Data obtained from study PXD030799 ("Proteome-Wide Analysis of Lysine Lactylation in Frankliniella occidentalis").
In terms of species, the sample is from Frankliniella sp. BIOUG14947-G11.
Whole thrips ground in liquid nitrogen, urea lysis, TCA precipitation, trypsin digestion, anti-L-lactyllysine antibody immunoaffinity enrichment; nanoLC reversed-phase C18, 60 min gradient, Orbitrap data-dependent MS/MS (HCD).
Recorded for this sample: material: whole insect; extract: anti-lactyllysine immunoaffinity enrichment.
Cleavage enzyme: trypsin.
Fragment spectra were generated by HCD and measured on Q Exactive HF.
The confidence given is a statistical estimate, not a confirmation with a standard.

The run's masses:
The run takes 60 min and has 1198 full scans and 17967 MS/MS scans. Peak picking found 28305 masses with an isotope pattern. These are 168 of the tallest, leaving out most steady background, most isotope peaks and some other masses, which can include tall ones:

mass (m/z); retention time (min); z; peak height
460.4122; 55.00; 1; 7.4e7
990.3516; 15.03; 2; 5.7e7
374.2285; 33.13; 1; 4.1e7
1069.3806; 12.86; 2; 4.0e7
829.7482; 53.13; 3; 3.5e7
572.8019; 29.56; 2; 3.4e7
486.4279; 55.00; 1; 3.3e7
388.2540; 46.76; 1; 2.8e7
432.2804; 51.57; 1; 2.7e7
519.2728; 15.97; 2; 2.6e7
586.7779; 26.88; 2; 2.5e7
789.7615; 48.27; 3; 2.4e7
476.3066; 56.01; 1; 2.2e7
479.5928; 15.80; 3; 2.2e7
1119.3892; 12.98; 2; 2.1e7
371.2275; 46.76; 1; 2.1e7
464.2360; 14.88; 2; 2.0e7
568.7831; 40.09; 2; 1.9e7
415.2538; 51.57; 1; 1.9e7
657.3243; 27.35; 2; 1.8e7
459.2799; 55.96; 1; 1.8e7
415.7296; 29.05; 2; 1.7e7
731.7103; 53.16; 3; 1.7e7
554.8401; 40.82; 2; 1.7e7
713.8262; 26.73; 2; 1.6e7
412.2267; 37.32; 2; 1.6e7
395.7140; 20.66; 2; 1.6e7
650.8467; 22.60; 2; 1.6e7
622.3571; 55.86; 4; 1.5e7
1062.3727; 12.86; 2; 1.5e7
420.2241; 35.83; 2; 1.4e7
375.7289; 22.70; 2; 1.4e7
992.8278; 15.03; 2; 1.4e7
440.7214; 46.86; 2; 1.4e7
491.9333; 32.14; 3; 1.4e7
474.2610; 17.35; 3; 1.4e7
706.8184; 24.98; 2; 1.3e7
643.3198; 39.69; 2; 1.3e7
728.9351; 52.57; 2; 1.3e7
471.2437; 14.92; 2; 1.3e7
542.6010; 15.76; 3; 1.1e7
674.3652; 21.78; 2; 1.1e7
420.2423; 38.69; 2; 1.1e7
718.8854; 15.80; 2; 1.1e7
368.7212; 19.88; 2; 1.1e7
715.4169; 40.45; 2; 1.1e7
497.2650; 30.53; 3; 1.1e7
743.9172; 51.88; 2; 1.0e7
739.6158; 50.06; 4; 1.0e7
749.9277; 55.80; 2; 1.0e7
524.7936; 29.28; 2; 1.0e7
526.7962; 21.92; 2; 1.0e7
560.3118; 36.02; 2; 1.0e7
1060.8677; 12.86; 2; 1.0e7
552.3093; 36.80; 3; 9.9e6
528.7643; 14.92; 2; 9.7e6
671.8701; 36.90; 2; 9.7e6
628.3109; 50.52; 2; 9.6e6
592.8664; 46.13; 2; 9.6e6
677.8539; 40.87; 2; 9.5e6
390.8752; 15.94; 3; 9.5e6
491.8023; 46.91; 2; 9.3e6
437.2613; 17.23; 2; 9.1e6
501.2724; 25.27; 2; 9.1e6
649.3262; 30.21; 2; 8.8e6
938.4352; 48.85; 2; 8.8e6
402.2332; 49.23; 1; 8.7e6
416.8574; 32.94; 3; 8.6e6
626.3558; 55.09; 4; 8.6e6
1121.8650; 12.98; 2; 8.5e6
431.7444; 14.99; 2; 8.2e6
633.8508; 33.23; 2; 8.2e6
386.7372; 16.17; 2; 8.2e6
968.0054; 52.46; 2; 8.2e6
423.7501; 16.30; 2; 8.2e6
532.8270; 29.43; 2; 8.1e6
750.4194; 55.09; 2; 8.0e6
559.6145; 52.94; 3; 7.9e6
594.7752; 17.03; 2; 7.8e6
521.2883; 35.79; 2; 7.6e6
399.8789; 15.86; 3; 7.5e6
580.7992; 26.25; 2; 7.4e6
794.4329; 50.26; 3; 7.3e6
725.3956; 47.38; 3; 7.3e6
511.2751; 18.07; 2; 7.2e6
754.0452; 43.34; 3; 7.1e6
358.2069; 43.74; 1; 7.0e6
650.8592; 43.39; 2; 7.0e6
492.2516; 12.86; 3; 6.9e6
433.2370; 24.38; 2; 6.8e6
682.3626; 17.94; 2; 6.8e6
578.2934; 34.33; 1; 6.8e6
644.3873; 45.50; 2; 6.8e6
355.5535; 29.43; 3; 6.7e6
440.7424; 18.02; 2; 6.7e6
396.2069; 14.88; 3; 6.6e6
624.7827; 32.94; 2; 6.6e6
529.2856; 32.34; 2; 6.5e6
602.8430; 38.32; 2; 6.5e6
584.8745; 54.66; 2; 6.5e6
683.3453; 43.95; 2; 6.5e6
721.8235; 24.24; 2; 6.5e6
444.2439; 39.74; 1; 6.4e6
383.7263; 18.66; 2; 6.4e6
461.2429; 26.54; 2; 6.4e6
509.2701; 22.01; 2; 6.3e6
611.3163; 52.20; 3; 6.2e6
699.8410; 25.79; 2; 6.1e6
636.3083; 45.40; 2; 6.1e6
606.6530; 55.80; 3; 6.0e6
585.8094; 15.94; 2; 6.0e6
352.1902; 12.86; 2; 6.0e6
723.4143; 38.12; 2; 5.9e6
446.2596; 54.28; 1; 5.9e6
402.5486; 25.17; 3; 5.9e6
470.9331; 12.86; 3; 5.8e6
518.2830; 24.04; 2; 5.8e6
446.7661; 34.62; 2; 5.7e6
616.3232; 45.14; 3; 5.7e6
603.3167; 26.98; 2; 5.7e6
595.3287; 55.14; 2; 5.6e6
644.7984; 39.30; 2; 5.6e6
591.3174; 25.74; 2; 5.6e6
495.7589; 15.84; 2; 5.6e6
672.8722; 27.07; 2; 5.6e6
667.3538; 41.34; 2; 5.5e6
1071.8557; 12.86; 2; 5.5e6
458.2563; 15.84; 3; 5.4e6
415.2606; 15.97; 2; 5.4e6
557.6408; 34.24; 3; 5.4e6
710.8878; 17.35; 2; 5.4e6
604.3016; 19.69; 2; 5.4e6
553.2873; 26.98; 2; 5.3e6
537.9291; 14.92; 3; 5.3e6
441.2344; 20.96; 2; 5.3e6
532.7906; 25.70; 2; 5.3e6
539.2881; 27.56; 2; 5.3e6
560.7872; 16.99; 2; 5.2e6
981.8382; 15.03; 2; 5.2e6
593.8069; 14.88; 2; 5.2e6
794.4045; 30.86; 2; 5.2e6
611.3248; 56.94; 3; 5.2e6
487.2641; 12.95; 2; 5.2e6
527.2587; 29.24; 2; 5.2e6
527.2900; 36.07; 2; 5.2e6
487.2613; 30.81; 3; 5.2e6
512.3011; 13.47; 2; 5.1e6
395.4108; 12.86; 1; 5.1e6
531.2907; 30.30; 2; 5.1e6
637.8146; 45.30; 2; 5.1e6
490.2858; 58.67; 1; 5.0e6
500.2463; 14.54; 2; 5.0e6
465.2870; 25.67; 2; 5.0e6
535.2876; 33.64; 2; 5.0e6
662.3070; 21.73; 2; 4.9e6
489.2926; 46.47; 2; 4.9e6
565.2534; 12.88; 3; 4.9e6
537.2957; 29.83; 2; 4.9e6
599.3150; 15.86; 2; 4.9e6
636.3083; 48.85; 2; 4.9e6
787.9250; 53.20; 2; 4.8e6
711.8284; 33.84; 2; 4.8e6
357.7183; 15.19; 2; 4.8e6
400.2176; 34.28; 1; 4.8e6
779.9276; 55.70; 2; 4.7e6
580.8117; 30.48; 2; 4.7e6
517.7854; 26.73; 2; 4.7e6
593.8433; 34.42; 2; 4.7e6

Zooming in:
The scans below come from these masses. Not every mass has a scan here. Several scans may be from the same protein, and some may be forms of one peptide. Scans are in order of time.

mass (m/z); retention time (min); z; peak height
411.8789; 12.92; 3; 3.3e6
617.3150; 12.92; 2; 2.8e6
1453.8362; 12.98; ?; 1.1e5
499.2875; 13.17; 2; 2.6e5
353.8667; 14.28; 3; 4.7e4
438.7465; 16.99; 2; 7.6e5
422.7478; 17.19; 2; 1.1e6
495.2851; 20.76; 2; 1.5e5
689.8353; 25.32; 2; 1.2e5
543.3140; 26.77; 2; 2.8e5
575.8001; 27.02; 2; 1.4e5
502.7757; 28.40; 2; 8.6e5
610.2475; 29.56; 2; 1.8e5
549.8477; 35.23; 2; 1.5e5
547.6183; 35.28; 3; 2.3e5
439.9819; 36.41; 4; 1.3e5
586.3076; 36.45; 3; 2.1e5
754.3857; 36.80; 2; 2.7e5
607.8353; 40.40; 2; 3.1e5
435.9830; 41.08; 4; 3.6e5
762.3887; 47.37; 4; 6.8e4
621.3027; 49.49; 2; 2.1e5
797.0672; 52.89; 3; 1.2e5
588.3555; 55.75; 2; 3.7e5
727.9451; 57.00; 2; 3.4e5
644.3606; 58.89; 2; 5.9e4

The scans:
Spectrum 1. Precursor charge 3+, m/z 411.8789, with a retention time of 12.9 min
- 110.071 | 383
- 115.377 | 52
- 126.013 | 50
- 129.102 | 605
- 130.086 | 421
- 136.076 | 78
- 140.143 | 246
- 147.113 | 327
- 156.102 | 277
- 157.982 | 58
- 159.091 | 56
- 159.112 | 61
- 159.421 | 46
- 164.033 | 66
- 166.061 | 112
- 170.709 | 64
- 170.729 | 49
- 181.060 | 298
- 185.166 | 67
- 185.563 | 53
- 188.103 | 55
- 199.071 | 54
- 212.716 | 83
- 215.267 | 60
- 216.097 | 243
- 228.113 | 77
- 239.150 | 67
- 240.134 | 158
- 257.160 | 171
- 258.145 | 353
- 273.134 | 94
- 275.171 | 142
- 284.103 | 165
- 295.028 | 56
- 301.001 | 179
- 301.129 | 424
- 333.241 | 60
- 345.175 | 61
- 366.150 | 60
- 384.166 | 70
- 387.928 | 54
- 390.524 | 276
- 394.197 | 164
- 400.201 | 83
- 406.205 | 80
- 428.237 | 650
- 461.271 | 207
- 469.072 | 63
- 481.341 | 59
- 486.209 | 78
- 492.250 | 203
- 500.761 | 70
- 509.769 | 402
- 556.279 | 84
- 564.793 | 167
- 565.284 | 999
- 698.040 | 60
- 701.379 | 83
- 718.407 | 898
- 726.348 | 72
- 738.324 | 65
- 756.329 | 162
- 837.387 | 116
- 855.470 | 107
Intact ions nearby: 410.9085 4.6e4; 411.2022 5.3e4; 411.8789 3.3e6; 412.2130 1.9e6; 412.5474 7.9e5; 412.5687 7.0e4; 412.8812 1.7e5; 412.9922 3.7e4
Call: SQYHGK[+72.0211]SVQK
Chance of being right: 90%
Competing matches: -
Ions assigned: {"565.284": "y9-NH3++", "718.407": "y6", "428.237": "y7++", "129.102": "y1-H2O", "301.129": "internal YH", "130.086": "y1-NH3", "509.769": "y8++", "110.071": "immonium H", "258.145": "y2-NH3", "147.113": "y1", "216.097": "b2", "461.271": "y4", "257.160": "y2-H2O", "564.793": "y9-H2O++", "756.329": "b6-NH3", "275.171": "y2", "855.470": "y7", "273.134": "internal YH-CO", "701.379": "y6-NH3", "406.205": "precursor-NH3+++", "486.209": "internal QYHG", "136.076": "immonium Y", "500.761": "y8-H2O++", "345.175": "internal GK[+72.0211]S", "188.103": "a2", "199.071": "b2-NH3"}

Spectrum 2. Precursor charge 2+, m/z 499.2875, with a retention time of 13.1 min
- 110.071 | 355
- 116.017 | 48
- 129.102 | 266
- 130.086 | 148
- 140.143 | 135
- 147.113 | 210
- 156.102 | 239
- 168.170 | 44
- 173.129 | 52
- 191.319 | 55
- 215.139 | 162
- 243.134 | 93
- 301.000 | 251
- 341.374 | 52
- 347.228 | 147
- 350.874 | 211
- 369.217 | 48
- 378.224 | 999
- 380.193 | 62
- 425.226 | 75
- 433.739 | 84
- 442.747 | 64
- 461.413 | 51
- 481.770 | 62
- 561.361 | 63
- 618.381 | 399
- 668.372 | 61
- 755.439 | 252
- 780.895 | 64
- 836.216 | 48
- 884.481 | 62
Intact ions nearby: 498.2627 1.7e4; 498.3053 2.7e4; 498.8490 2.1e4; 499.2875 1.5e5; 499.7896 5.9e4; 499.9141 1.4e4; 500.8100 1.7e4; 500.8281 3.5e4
Call: LEHGTIK[+72.0211]K
Chance of being right: 90%
Competing matches: -
Ions assigned: {"378.224": "y6++", "618.381": "y5", "110.071": "immonium H", "129.102": "y1-H2O", "755.439": "y6", "147.113": "y1", "215.139": "a2", "130.086": "y1-NH3", "347.228": "y2", "243.134": "b2", "433.739": "y7-H2O++", "442.747": "y7++", "561.361": "y4", "884.481": "y7", "380.193": "b3", "369.217": "y6-H2O++"}

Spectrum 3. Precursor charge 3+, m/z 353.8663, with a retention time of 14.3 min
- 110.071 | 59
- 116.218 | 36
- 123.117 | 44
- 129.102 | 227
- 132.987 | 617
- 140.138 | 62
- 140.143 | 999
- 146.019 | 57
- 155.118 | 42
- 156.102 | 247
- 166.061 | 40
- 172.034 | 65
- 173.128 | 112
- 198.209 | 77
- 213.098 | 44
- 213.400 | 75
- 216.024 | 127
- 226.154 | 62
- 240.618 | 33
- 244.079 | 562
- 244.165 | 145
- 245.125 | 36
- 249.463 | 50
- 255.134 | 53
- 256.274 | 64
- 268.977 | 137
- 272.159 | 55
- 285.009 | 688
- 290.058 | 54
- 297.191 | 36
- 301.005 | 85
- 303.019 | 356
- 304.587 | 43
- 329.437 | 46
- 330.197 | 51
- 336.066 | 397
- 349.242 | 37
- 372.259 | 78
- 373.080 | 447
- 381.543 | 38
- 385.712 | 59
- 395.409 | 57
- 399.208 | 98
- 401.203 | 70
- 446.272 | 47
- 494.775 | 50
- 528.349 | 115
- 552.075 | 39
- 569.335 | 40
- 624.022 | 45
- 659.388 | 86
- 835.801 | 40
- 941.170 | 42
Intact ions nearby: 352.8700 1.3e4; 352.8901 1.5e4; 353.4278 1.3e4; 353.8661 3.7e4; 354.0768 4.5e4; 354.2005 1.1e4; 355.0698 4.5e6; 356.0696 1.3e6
Call: AK[+72.0211]EMGVKPK
Chance of being right: 40%
Competing matches: -
Ions assigned: {"129.102": "y1-H2O", "244.165": "y2", "528.349": "y5", "659.388": "y6", "372.259": "y3", "401.203": "b3", "226.154": "y2-H2O", "385.712": "y7-H2O++", "272.159": "b2", "255.134": "b2-NH3", "330.197": "y6++", "494.775": "y8++"}

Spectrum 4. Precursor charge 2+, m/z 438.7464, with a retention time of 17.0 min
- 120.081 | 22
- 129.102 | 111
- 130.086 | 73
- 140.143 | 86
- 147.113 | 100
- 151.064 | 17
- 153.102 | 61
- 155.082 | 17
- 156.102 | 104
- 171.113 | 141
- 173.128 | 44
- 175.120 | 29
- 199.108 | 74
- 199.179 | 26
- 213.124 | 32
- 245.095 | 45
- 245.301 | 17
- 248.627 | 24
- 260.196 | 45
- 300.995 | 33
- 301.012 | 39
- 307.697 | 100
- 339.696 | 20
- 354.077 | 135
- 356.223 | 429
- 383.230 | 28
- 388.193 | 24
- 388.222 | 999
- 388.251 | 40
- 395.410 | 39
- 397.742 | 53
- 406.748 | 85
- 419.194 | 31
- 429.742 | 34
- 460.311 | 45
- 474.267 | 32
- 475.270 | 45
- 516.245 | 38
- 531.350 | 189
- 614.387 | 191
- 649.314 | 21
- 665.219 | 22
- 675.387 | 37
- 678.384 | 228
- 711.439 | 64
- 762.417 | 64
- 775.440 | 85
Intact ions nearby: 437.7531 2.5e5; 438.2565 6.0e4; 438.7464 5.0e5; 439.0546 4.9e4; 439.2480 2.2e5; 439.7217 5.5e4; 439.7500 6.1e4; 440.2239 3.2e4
Call: TPM[+15.9949]AK[+72.0211]LK
Chance of being right: 90%
Competing matches: -
Ions assigned: {"388.222": "y6++", "356.223": "y6-CH4SO++", "678.384": "y5", "614.387": "y5-CH4SO", "531.350": "y4", "171.113": "a2", "129.102": "y1-H2O", "147.113": "y1", "307.697": "y5-CH4SO++", "775.440": "y6", "406.748": "precursor-CH4SO++", "199.108": "b2", "130.086": "y1-NH3", "711.439": "y6-CH4SO", "460.311": "y3", "260.196": "y2", "245.095": "internal PM[+15.9949]", "516.245": "internal PM[+15.9949]AK[+72.0211]", "429.742": "precursor-H2O++", "419.194": "internal M[+15.9949]AK[+72.0211]", "339.696": "y5++"}

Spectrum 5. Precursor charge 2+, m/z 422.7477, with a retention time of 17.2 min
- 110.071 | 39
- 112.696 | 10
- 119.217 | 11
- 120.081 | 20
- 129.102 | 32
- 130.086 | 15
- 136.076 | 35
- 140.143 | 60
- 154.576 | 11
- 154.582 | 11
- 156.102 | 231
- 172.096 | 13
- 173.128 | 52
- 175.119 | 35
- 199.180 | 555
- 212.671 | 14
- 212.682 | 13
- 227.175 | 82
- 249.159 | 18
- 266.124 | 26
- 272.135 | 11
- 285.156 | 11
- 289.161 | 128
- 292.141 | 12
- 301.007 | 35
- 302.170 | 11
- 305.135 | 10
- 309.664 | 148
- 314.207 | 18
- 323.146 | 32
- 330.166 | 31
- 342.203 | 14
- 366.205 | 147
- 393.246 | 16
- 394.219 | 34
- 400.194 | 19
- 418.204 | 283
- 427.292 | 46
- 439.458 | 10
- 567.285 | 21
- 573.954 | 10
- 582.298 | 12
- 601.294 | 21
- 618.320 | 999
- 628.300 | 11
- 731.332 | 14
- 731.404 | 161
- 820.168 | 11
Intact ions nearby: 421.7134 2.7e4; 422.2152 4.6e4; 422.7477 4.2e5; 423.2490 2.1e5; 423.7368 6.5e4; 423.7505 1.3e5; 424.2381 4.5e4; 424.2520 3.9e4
Call: LIK[+72.0211]EGGR
Chance of being right: 90%
Competing matches: -
Ions assigned: {"618.320": "y5", "199.180": "a2", "418.204": "y4", "731.404": "y6", "309.664": "y5++", "366.205": "y6++", "289.161": "y3", "227.175": "b2", "427.292": "b3", "175.119": "y1", "330.166": "internal K[+72.0211]E", "601.294": "y5-NH3", "400.194": "y4-H2O", "314.207": "internal IK[+72.0211]", "302.170": "internal K[+72.0211]E-CO", "272.135": "y3-NH3"}

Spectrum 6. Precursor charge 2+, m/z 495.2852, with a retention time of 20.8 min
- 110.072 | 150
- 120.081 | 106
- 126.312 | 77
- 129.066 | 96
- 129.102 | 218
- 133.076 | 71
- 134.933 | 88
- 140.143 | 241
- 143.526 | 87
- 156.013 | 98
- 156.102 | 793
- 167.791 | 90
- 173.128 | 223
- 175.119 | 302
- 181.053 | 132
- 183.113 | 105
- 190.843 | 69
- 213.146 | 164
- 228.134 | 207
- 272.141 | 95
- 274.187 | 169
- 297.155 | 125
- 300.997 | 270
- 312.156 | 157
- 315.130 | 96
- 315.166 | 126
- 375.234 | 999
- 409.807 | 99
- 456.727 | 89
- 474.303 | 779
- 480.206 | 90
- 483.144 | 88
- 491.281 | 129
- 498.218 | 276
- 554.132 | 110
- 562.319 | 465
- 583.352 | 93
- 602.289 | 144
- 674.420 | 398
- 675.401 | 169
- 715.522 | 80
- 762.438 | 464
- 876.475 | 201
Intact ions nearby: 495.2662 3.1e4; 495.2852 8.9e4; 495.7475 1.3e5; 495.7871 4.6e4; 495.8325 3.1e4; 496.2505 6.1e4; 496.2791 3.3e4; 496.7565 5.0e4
Call: INSLASK[+72.0211]GK
Chance of being right: 70%
Competing matches: LNSIHLHR, 15%
Another sequence also explains some of the peaks.
Ions assigned, taking the likeliest candidate: {"562.319": "y5", "762.438": "y7", "129.102": "y1-H2O", "228.134": "b2", "876.475": "y8", "675.401": "y6", "491.281": "y4", "315.166": "b3", "297.155": "b3-H2O"}

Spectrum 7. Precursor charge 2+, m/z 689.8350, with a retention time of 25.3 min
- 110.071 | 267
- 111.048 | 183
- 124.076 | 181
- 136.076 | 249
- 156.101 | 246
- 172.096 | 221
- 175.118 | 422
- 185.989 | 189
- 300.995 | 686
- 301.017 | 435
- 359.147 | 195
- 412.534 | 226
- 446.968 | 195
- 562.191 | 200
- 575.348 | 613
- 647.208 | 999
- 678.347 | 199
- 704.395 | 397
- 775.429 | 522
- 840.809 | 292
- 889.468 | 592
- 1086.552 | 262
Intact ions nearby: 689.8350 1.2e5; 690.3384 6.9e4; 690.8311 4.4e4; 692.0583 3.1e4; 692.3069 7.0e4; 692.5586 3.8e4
Call: EVNM[+15.9949]NAESLK[+72.0211]R
Chance of being right: 85%
Competing matches: -
Ions assigned: {"575.348": "y4", "889.468": "y7", "775.429": "y6", "175.118": "y1", "704.395": "y5", "1086.552": "y9-CH4SO"}

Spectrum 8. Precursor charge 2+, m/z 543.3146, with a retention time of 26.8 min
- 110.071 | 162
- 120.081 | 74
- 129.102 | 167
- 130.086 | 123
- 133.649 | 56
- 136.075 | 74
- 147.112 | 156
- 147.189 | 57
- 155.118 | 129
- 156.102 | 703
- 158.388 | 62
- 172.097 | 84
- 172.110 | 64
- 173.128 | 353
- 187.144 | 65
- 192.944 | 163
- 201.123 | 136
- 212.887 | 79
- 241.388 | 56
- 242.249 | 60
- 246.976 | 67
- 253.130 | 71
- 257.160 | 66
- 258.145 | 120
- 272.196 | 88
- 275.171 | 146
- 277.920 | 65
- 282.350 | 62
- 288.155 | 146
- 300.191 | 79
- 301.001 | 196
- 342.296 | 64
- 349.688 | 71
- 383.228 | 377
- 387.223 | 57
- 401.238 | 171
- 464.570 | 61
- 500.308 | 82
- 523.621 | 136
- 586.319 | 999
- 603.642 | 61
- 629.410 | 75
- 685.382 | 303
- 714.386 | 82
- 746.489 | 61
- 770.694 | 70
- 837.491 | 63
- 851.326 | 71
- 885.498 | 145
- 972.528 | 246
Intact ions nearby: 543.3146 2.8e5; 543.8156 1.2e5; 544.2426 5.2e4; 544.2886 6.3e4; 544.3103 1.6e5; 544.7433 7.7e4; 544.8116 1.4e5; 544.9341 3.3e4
Call: ISK[+72.0211]VPVDQK
Chance of being right: 90%
Competing matches: -
Ions assigned: {"586.319": "y5", "383.228": "b3-H2O", "173.128": "a2", "685.382": "y6", "972.528": "y8", "401.238": "b3", "129.102": "y1-H2O", "147.112": "y1", "288.155": "internal SK[+72.0211]", "275.171": "y2", "885.498": "y7", "201.123": "b2", "130.086": "y1-NH3", "258.145": "y2-NH3", "272.196": "internal K[+72.0211]V-CO", "500.308": "b4", "300.191": "internal K[+72.0211]V", "257.160": "y2-H2O", "387.223": "internal SK[+72.0211]V"}

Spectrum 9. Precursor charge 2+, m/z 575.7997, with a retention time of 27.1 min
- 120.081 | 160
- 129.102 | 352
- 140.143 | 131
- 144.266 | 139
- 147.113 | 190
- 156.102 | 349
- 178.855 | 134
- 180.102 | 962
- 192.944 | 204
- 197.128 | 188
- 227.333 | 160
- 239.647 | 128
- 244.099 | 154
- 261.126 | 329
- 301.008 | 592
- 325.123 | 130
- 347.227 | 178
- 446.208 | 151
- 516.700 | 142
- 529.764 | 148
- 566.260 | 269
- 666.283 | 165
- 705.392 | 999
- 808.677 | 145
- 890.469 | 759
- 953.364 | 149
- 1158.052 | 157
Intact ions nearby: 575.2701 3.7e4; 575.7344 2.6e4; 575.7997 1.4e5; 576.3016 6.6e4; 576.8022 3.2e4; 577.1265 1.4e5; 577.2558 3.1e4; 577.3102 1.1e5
Call: LM[+15.9949]GQPFNK[+72.0211]K
Chance of being right: 90%
Competing matches: -
Ions assigned: {"705.392": "y5", "890.469": "y7", "129.102": "y1-H2O", "261.126": "b2", "147.113": "y1", "197.128": "b2-CH4SO", "347.227": "y2", "120.081": "immonium F", "446.208": "b4"}

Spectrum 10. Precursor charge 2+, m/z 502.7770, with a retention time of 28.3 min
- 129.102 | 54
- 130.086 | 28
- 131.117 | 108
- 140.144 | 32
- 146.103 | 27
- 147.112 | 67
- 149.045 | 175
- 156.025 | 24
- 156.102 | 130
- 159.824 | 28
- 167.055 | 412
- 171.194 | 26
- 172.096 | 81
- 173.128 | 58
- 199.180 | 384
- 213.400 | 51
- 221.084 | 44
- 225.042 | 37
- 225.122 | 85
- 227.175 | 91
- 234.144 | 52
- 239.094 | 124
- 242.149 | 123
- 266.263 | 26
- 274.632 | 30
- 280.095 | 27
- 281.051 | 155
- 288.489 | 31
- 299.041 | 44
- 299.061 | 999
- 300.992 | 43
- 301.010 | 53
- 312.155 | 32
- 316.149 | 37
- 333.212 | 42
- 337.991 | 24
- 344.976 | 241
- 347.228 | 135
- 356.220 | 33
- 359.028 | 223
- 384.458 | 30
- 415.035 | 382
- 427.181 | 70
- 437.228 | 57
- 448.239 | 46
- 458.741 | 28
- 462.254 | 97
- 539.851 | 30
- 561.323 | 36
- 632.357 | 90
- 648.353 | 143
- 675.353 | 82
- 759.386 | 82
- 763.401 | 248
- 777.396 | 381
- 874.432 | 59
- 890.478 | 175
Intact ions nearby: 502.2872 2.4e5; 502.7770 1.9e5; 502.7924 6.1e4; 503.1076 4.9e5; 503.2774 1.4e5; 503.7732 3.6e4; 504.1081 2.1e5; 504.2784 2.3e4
Call: IQMAVDK[+72.0211]K
Chance of being right: 90%
Competing matches: -
Ions assigned: {"763.401": "y6", "347.228": "y2", "242.149": "b2", "462.254": "y3", "632.357": "y5", "225.122": "b2-NH3", "147.112": "y1", "874.432": "y7-NH3", "437.228": "y7-H2O++", "129.102": "y1-H2O", "561.323": "y4", "130.086": "y1-NH3"}

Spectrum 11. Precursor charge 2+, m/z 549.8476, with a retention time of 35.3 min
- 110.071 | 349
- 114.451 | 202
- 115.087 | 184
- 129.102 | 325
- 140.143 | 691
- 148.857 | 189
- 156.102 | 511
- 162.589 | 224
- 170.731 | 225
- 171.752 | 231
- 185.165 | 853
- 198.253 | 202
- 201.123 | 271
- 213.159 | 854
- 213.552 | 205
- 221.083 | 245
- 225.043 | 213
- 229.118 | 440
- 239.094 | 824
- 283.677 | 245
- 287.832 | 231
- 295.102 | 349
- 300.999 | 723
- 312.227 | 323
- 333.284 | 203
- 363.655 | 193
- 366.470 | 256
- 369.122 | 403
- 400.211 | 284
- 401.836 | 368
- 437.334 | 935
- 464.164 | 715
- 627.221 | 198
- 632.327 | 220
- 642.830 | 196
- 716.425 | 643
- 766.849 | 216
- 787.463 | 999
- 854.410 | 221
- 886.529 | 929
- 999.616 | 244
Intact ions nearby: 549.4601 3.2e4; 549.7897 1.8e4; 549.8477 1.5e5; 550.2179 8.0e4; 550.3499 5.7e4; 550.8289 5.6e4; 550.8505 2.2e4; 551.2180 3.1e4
Call: VLVAAAK[+72.0211]NIK
Chance of being right: 30%
Competing matches: VLVAAAKNIK[+72.0211], 10%
These differ only in where the modification sits.
Ions assigned, taking the likeliest candidate: {"787.463": "y7", "886.529": "y8", "213.159": "b2", "185.165": "a2", "716.425": "y6", "129.102": "y1-H2O", "312.227": "b3", "999.616": "y9"}

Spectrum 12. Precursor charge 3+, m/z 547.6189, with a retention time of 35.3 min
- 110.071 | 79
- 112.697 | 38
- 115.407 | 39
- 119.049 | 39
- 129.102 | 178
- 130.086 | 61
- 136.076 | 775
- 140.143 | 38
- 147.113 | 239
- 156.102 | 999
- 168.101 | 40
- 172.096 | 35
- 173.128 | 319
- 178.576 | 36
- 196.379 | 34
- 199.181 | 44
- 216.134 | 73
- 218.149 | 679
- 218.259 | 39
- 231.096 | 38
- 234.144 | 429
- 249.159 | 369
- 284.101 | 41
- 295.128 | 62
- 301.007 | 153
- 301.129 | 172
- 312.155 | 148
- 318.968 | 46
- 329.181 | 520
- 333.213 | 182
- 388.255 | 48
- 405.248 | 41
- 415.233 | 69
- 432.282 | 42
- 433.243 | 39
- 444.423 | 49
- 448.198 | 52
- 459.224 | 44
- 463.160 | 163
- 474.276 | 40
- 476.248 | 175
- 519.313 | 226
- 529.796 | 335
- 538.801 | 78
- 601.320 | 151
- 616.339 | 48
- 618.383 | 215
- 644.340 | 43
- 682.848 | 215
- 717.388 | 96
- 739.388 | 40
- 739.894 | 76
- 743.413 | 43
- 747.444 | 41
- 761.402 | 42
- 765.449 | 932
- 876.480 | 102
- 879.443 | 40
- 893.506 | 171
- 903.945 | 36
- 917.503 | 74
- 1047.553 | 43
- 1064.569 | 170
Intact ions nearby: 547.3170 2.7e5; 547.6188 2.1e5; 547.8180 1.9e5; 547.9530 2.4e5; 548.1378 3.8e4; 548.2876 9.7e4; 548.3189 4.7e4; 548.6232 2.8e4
Call: YLYHFK[+72.0211]TNNGIAK
Chance of being right: 90%
Competing matches: -
Ions assigned: {"136.076": "immonium Y", "218.149": "y2", "249.159": "a2", "147.113": "y1", "682.848": "y11++", "129.102": "y1-H2O", "1064.569": "y9", "601.320": "y10++", "717.388": "y7", "110.071": "immonium H", "917.503": "y8", "130.086": "y1-NH3", "448.198": "internal YHF", "616.339": "y6", "388.255": "y4", "1047.553": "y9-NH3", "739.388": "y12++"}

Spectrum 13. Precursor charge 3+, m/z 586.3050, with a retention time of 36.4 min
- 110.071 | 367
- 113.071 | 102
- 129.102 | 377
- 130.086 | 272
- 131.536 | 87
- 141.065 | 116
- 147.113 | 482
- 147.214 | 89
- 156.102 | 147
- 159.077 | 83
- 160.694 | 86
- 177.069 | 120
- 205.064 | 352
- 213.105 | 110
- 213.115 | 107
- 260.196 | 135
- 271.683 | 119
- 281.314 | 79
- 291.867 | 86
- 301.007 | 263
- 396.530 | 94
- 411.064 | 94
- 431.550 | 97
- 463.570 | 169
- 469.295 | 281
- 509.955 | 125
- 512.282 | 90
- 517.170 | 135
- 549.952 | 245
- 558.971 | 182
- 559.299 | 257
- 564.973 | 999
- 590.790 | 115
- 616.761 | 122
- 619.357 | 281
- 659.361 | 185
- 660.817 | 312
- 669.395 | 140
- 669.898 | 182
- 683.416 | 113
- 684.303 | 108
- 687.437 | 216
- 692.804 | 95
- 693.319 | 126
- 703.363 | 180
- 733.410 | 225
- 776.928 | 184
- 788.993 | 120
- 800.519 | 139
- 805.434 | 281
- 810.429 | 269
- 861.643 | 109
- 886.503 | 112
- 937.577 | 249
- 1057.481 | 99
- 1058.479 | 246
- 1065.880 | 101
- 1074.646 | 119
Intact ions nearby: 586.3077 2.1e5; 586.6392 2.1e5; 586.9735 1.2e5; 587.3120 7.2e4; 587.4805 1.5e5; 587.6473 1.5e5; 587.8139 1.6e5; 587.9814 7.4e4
Call: M[+15.9949]GSEVYHHLK[+72.0211]NIIK
Chance of being right: 85%
Competing matches: -
Ions assigned: {"564.973": "precursor-CH4SO+++", "147.113": "y1", "129.102": "y1-H2O", "110.071": "immonium H", "205.064": "b2", "805.434": "y13++", "469.295": "y7++", "619.357": "y9++", "130.086": "y1-NH3", "937.577": "y7", "733.410": "y11++", "687.437": "y5", "776.928": "y12++", "800.519": "y6", "260.196": "y2", "177.069": "a2", "1074.646": "y8", "141.065": "b2-CH4SO", "684.303": "b11-NH3++"}

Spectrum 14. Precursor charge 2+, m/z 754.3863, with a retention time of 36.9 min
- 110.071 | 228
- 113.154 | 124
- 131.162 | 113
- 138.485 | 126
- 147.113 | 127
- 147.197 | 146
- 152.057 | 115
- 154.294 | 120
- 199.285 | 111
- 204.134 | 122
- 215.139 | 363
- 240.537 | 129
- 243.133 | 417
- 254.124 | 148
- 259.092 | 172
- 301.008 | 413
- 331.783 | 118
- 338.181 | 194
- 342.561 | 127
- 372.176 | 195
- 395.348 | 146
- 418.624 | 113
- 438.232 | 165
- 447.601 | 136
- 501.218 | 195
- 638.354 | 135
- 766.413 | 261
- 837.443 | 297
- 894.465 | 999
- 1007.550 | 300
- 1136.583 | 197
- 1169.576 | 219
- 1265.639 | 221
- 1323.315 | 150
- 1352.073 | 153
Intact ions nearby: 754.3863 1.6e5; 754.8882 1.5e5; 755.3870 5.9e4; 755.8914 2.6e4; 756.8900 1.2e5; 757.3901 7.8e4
Call: IEEELGAGAK[+72.0211]YAGK
Chance of being right: 90%
Competing matches: -
Ions assigned: {"894.465": "y9", "243.133": "b2", "215.139": "a2", "1007.550": "y10", "837.443": "y8", "766.413": "y7", "1265.639": "y12", "1136.583": "y11", "501.218": "b4", "372.176": "b3", "259.092": "internal EE", "438.232": "y4", "638.354": "y5", "147.113": "y1", "204.134": "y2"}

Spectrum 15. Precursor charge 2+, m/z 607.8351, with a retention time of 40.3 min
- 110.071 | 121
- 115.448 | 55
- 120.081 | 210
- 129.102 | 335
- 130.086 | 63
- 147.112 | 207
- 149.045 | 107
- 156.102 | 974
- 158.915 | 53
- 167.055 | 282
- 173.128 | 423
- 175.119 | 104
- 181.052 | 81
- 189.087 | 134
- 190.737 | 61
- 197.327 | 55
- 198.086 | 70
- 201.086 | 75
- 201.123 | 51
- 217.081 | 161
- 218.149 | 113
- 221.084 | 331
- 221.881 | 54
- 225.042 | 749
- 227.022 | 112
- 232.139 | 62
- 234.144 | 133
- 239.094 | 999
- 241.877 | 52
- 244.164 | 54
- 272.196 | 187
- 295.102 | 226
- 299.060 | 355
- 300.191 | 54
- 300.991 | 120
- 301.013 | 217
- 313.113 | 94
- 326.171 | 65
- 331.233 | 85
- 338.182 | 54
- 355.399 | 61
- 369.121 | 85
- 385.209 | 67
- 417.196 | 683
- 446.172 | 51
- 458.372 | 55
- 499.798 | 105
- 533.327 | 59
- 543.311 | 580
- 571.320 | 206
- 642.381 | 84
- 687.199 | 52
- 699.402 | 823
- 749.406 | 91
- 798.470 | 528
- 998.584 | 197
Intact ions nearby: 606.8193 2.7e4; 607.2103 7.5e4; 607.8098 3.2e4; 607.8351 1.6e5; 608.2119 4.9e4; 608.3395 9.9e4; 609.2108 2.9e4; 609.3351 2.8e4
Call: SEK[+72.0211]VGVPDLAK
Chance of being right: 90%
Competing matches: -
Ions assigned: {"699.402": "y7", "417.196": "b3", "543.311": "y5", "798.470": "y8", "129.102": "y1-H2O", "147.112": "y1", "998.584": "y9", "217.081": "b2", "189.087": "a2", "218.149": "y2", "499.798": "y9++", "331.233": "y3", "642.381": "y6", "385.209": "b7++", "326.171": "internal PDL", "130.086": "y1-NH3", "201.123": "y2-NH3"}

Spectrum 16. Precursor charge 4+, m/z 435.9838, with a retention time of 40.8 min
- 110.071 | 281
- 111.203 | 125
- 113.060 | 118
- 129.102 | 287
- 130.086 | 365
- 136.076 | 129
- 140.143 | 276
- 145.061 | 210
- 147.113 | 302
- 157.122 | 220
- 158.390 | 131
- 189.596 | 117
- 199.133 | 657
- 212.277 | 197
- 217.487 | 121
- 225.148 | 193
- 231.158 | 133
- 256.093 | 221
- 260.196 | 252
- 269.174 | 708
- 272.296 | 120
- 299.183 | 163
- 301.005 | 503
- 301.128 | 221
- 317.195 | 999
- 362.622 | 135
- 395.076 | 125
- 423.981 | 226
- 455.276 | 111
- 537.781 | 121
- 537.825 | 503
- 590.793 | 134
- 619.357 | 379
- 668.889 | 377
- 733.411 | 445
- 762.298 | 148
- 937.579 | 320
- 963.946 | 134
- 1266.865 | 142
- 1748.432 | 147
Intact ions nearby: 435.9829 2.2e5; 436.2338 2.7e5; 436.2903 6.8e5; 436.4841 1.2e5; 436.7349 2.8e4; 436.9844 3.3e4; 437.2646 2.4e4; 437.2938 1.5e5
Relative to scan 13, this peptide measures about 15.99 Da lighter. Shared peaks include that scan's y1, y2, y7, y9++ and y11++.
Call: MGSEVYHHLK[+72.0211]NIIK
Chance of being right: 75%
Competing matches: -
Ions assigned: {"537.825": "y8++", "733.411": "y11++", "619.357": "y9++", "668.889": "y10++", "130.086": "y1-NH3", "937.579": "y7", "147.113": "y1", "129.102": "y1-H2O", "110.071": "immonium H", "260.196": "y2", "136.076": "immonium Y"}

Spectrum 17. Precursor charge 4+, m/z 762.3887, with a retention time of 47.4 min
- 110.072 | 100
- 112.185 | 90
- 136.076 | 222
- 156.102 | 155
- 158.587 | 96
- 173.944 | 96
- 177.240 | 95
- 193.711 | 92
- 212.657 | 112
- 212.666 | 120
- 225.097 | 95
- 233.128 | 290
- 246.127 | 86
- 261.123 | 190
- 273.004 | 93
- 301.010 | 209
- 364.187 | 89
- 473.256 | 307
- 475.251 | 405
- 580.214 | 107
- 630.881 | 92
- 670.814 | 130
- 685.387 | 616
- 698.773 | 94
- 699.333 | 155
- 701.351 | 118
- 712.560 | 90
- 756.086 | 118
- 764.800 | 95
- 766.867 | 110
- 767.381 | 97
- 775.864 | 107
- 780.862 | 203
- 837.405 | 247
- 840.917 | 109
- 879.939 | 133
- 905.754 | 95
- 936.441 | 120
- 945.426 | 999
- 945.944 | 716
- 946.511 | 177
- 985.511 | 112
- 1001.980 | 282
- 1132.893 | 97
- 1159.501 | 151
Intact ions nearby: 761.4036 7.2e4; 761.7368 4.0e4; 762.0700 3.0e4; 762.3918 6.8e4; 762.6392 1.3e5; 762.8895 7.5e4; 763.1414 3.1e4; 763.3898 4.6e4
Call: SHQLAHEAHEK[+72.0211]GYLTDIVPYPIPGSSK
Chance of being right: 35%
Competing matches: -
Ions assigned: {"685.387": "y7", "475.251": "y5", "473.256": "y9++", "233.128": "internal PY-CO", "1001.980": "b17++", "837.405": "b14++", "136.076": "immonium Y", "780.862": "b13++", "261.123": "internal PY", "699.333": "b12++", "670.814": "b11++", "936.441": "b16-H2O++", "701.351": "b18+++", "110.072": "immonium H", "225.097": "b2"}

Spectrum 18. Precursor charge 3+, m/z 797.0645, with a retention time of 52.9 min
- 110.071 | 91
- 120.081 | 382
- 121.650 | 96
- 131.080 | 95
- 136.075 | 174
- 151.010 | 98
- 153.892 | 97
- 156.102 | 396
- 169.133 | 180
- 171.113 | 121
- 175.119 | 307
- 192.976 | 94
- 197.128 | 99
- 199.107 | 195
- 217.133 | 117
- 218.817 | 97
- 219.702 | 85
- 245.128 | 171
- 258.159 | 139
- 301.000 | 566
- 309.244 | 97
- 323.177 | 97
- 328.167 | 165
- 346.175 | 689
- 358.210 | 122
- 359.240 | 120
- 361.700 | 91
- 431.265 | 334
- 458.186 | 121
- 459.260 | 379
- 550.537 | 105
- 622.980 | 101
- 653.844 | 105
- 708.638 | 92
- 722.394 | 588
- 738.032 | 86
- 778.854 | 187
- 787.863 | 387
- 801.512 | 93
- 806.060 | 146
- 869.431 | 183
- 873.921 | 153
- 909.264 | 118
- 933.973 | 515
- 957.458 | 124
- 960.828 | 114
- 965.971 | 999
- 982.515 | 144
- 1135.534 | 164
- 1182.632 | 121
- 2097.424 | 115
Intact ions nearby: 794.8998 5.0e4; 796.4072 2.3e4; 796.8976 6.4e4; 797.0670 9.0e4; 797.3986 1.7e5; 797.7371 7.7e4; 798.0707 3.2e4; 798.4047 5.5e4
Call: TPFLPSGTDYQK[+72.0211]LM[+15.9949]PHELAR
Chance of being right: 90%
Competing matches: -
Ions assigned: {"965.971": "y16++", "346.175": "b3", "722.394": "y6", "933.973": "y16-CH4SO++", "120.081": "immonium F", "459.260": "b4", "431.265": "a4", "175.119": "y1", "199.107": "b2", "869.431": "y7", "136.075": "immonium Y", "245.128": "internal PF", "328.167": "b3-H2O", "873.921": "y14++", "982.515": "y8", "957.458": "y16-NH3++", "358.210": "internal PFL", "458.186": "internal PSGTD", "171.113": "a2", "1182.632": "y9", "359.240": "y3", "217.133": "internal PF-CO", "361.700": "y6++", "110.071": "immonium H"}

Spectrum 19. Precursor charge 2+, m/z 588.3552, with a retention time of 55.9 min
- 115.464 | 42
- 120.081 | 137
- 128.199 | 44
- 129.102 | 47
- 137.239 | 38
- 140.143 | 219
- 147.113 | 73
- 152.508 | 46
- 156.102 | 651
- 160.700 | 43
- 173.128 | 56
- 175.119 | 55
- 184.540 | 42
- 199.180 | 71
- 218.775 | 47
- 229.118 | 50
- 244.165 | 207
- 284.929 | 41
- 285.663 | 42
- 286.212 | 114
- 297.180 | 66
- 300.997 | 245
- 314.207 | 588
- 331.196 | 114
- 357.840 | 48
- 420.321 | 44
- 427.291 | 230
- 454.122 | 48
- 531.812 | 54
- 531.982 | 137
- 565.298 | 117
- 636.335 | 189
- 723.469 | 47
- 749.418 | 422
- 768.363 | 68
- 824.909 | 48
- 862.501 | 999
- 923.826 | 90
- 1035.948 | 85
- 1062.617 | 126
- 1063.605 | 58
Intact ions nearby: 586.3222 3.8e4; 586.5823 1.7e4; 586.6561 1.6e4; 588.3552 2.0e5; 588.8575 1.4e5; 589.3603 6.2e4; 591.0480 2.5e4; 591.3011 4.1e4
Call: LK[+72.0211]LLASFSPK
Chance of being right: 90%
Competing matches: -
Ions assigned: {"862.501": "y8", "314.207": "b2", "749.418": "y7", "427.291": "b3", "244.165": "y2", "636.335": "y6", "120.081": "immonium F", "1062.617": "y9", "565.298": "y5", "331.196": "y3", "286.212": "a2", "147.113": "y1", "297.180": "b2-NH3", "531.812": "y9++", "129.102": "y1-H2O"}

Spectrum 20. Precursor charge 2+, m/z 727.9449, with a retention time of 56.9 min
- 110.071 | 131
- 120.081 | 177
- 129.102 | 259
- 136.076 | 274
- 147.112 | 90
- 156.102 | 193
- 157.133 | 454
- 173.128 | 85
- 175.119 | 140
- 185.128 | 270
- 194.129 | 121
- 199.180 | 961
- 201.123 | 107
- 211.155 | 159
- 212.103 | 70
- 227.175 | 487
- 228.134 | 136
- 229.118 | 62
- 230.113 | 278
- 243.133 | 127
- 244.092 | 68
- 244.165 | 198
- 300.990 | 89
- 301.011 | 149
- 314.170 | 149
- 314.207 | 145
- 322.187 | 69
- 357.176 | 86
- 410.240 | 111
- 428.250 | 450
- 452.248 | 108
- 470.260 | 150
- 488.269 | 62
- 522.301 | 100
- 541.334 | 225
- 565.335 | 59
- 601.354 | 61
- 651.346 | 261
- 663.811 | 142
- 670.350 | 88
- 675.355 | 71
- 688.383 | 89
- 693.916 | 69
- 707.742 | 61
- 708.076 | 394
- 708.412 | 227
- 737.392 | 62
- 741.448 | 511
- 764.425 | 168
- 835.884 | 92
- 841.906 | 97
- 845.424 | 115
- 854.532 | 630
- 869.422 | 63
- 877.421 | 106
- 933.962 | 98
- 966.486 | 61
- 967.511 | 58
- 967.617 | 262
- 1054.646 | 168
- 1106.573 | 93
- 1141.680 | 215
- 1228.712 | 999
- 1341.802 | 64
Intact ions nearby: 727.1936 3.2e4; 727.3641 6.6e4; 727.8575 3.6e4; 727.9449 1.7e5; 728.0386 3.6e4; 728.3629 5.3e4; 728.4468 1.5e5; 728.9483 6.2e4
Call: ILSSSLIK[+72.0211]LPSPK
Chance of being right: 90%
Competing matches: -
Ions assigned: {"1228.712": "y11", "199.180": "a2", "854.532": "y7", "741.448": "y6", "227.175": "b2", "428.250": "y4", "967.617": "y8", "129.102": "y1-H2O", "541.334": "y5", "1141.680": "y10", "244.165": "y2", "1054.646": "y9", "470.260": "b5-H2O", "314.170": "y3-NH3", "314.207": "b3", "410.240": "y4-H2O", "201.123": "internal LS", "147.112": "y1", "173.128": "internal LS-CO", "1341.802": "y12", "488.269": "b5", "601.354": "b6"}

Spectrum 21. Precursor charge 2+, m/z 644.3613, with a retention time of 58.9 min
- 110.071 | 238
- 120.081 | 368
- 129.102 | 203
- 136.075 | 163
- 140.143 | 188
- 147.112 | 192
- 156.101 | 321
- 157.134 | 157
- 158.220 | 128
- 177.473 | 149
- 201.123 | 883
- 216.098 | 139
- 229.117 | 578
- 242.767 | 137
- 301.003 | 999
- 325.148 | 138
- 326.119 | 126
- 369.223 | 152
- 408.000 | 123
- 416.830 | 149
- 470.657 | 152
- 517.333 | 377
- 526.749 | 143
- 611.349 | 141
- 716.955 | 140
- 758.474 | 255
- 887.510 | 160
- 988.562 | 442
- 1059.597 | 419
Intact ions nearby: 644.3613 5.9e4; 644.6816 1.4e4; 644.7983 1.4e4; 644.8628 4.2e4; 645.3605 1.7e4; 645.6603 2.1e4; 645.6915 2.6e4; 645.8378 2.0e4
Call: DIATELQGK[+72.0211]LK
Chance of being right: 90%
Competing matches: -
Ions assigned: {"201.123": "a2", "229.117": "b2", "988.562": "y8", "1059.597": "y9", "517.333": "y4", "758.474": "y6", "129.102": "y1-H2O", "147.112": "y1", "887.510": "y7"}

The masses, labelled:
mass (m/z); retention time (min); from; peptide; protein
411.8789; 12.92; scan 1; SQYHGK[+72.0211]SVQK; Enolase (A0A482JR79)
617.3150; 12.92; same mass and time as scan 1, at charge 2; SQYHGK[+72.0211]SVQK; Enolase (A0A482JR79)
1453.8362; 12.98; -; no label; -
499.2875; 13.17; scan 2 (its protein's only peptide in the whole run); LEHGTIK[+72.0211]K; Elongation factor Tu (A0A6J1S8S7) (rests on one peptide)
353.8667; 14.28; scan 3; AK[+72.0211]EMGVKPK (only a guess); acetyl-CoA C-acyltransferase (A0A6J1S0W3), if the peptide is right
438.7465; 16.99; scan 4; TPM[+15.9949]AK[+72.0211]LK; a variant or close relative of acetyl-CoA C-acyltransferase (A0A6J1S0W3)
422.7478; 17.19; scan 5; LIK[+72.0211]EGGR; acetyl-CoA C-acyltransferase (A0A6J1S0W3)
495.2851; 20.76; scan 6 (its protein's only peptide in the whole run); INSLASK[+72.0211]GK (uncertain); Fructose-bisphosphate aldolase (A0A6J1S8H3), if the peptide is right (rests on one peptide)
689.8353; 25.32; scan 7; EVNM[+15.9949]NAESLK[+72.0211]R; V-type proton ATPase subunit a (A0A6J1SYB1)
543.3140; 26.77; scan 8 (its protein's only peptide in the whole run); ISK[+72.0211]VPVDQK; Rab GDP dissociation inhibitor (A0A6J1TFN1) (rests on one peptide)
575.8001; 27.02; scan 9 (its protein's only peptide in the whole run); LM[+15.9949]GQPFNK[+72.0211]K; Troponin C isoform X2 (A0A6J1TFH6) (rests on one peptide)
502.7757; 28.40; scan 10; IQMAVDK[+72.0211]K; Enolase (A0A482JR79)
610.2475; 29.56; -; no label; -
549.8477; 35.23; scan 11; VLVAAAK[+72.0211]NIK (only a guess); V-type proton ATPase subunit a (A0A6J1SYB1), if the peptide is right
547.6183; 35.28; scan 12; YLYHFK[+72.0211]TNNGIAK; Endocuticle structural glycoprotein SgAbd-1-like (A0A9C6XST1)
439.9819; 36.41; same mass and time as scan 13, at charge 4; M[+15.9949]GSEVYHHLK[+72.0211]NIIK; Enolase (A0A482JR79)
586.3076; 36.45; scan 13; M[+15.9949]GSEVYHHLK[+72.0211]NIIK; Enolase (A0A482JR79)
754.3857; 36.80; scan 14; IEEELGAGAK[+72.0211]YAGK; Enolase (A0A482JR79)
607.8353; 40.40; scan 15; SEK[+72.0211]VGVPDLAK; acetyl-CoA C-acyltransferase (A0A6J1S0W3)
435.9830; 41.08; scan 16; MGSEVYHHLK[+72.0211]NIIK (uncertain); Enolase (A0A482JR79), if the peptide is right
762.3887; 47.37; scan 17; SHQLAHEAHEK[+72.0211]GYLTDIVPYPIPGSSK (only a guess); acetyl-CoA C-acyltransferase (A0A6J1S0W3), if the peptide is right
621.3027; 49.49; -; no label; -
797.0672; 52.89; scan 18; TPFLPSGTDYQK[+72.0211]LM[+15.9949]PHELAR; acetyl-CoA C-acyltransferase (A0A6J1S0W3)
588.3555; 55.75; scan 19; LK[+72.0211]LLASFSPK; acetyl-CoA C-acyltransferase (A0A6J1S0W3)
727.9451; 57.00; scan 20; ILSSSLIK[+72.0211]LPSPK; CYTB
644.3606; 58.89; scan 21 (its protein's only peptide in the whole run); DIATELQGK[+72.0211]LK; Transferrin (A0A6J1TAF8) (rests on one peptide)

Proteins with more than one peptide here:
- Scans 1, 10, 13 and 14: 4 peptides of Enolase (LOC113211604, A0A482JR79, Frankliniella occidentalis). These scans cover residues 55-64, 184-197, 329-336 and 414-427 of its 433 residues. Scan 16 may belong here too.
- Scans 4, 5, 15, 18 and 19: 5 peptides of acetyl-CoA C-acyltransferase (LOC113203672, A0A6J1S0W3, Frankliniella occidentalis) or of its close relatives. Scans 3 and 17 may belong here too.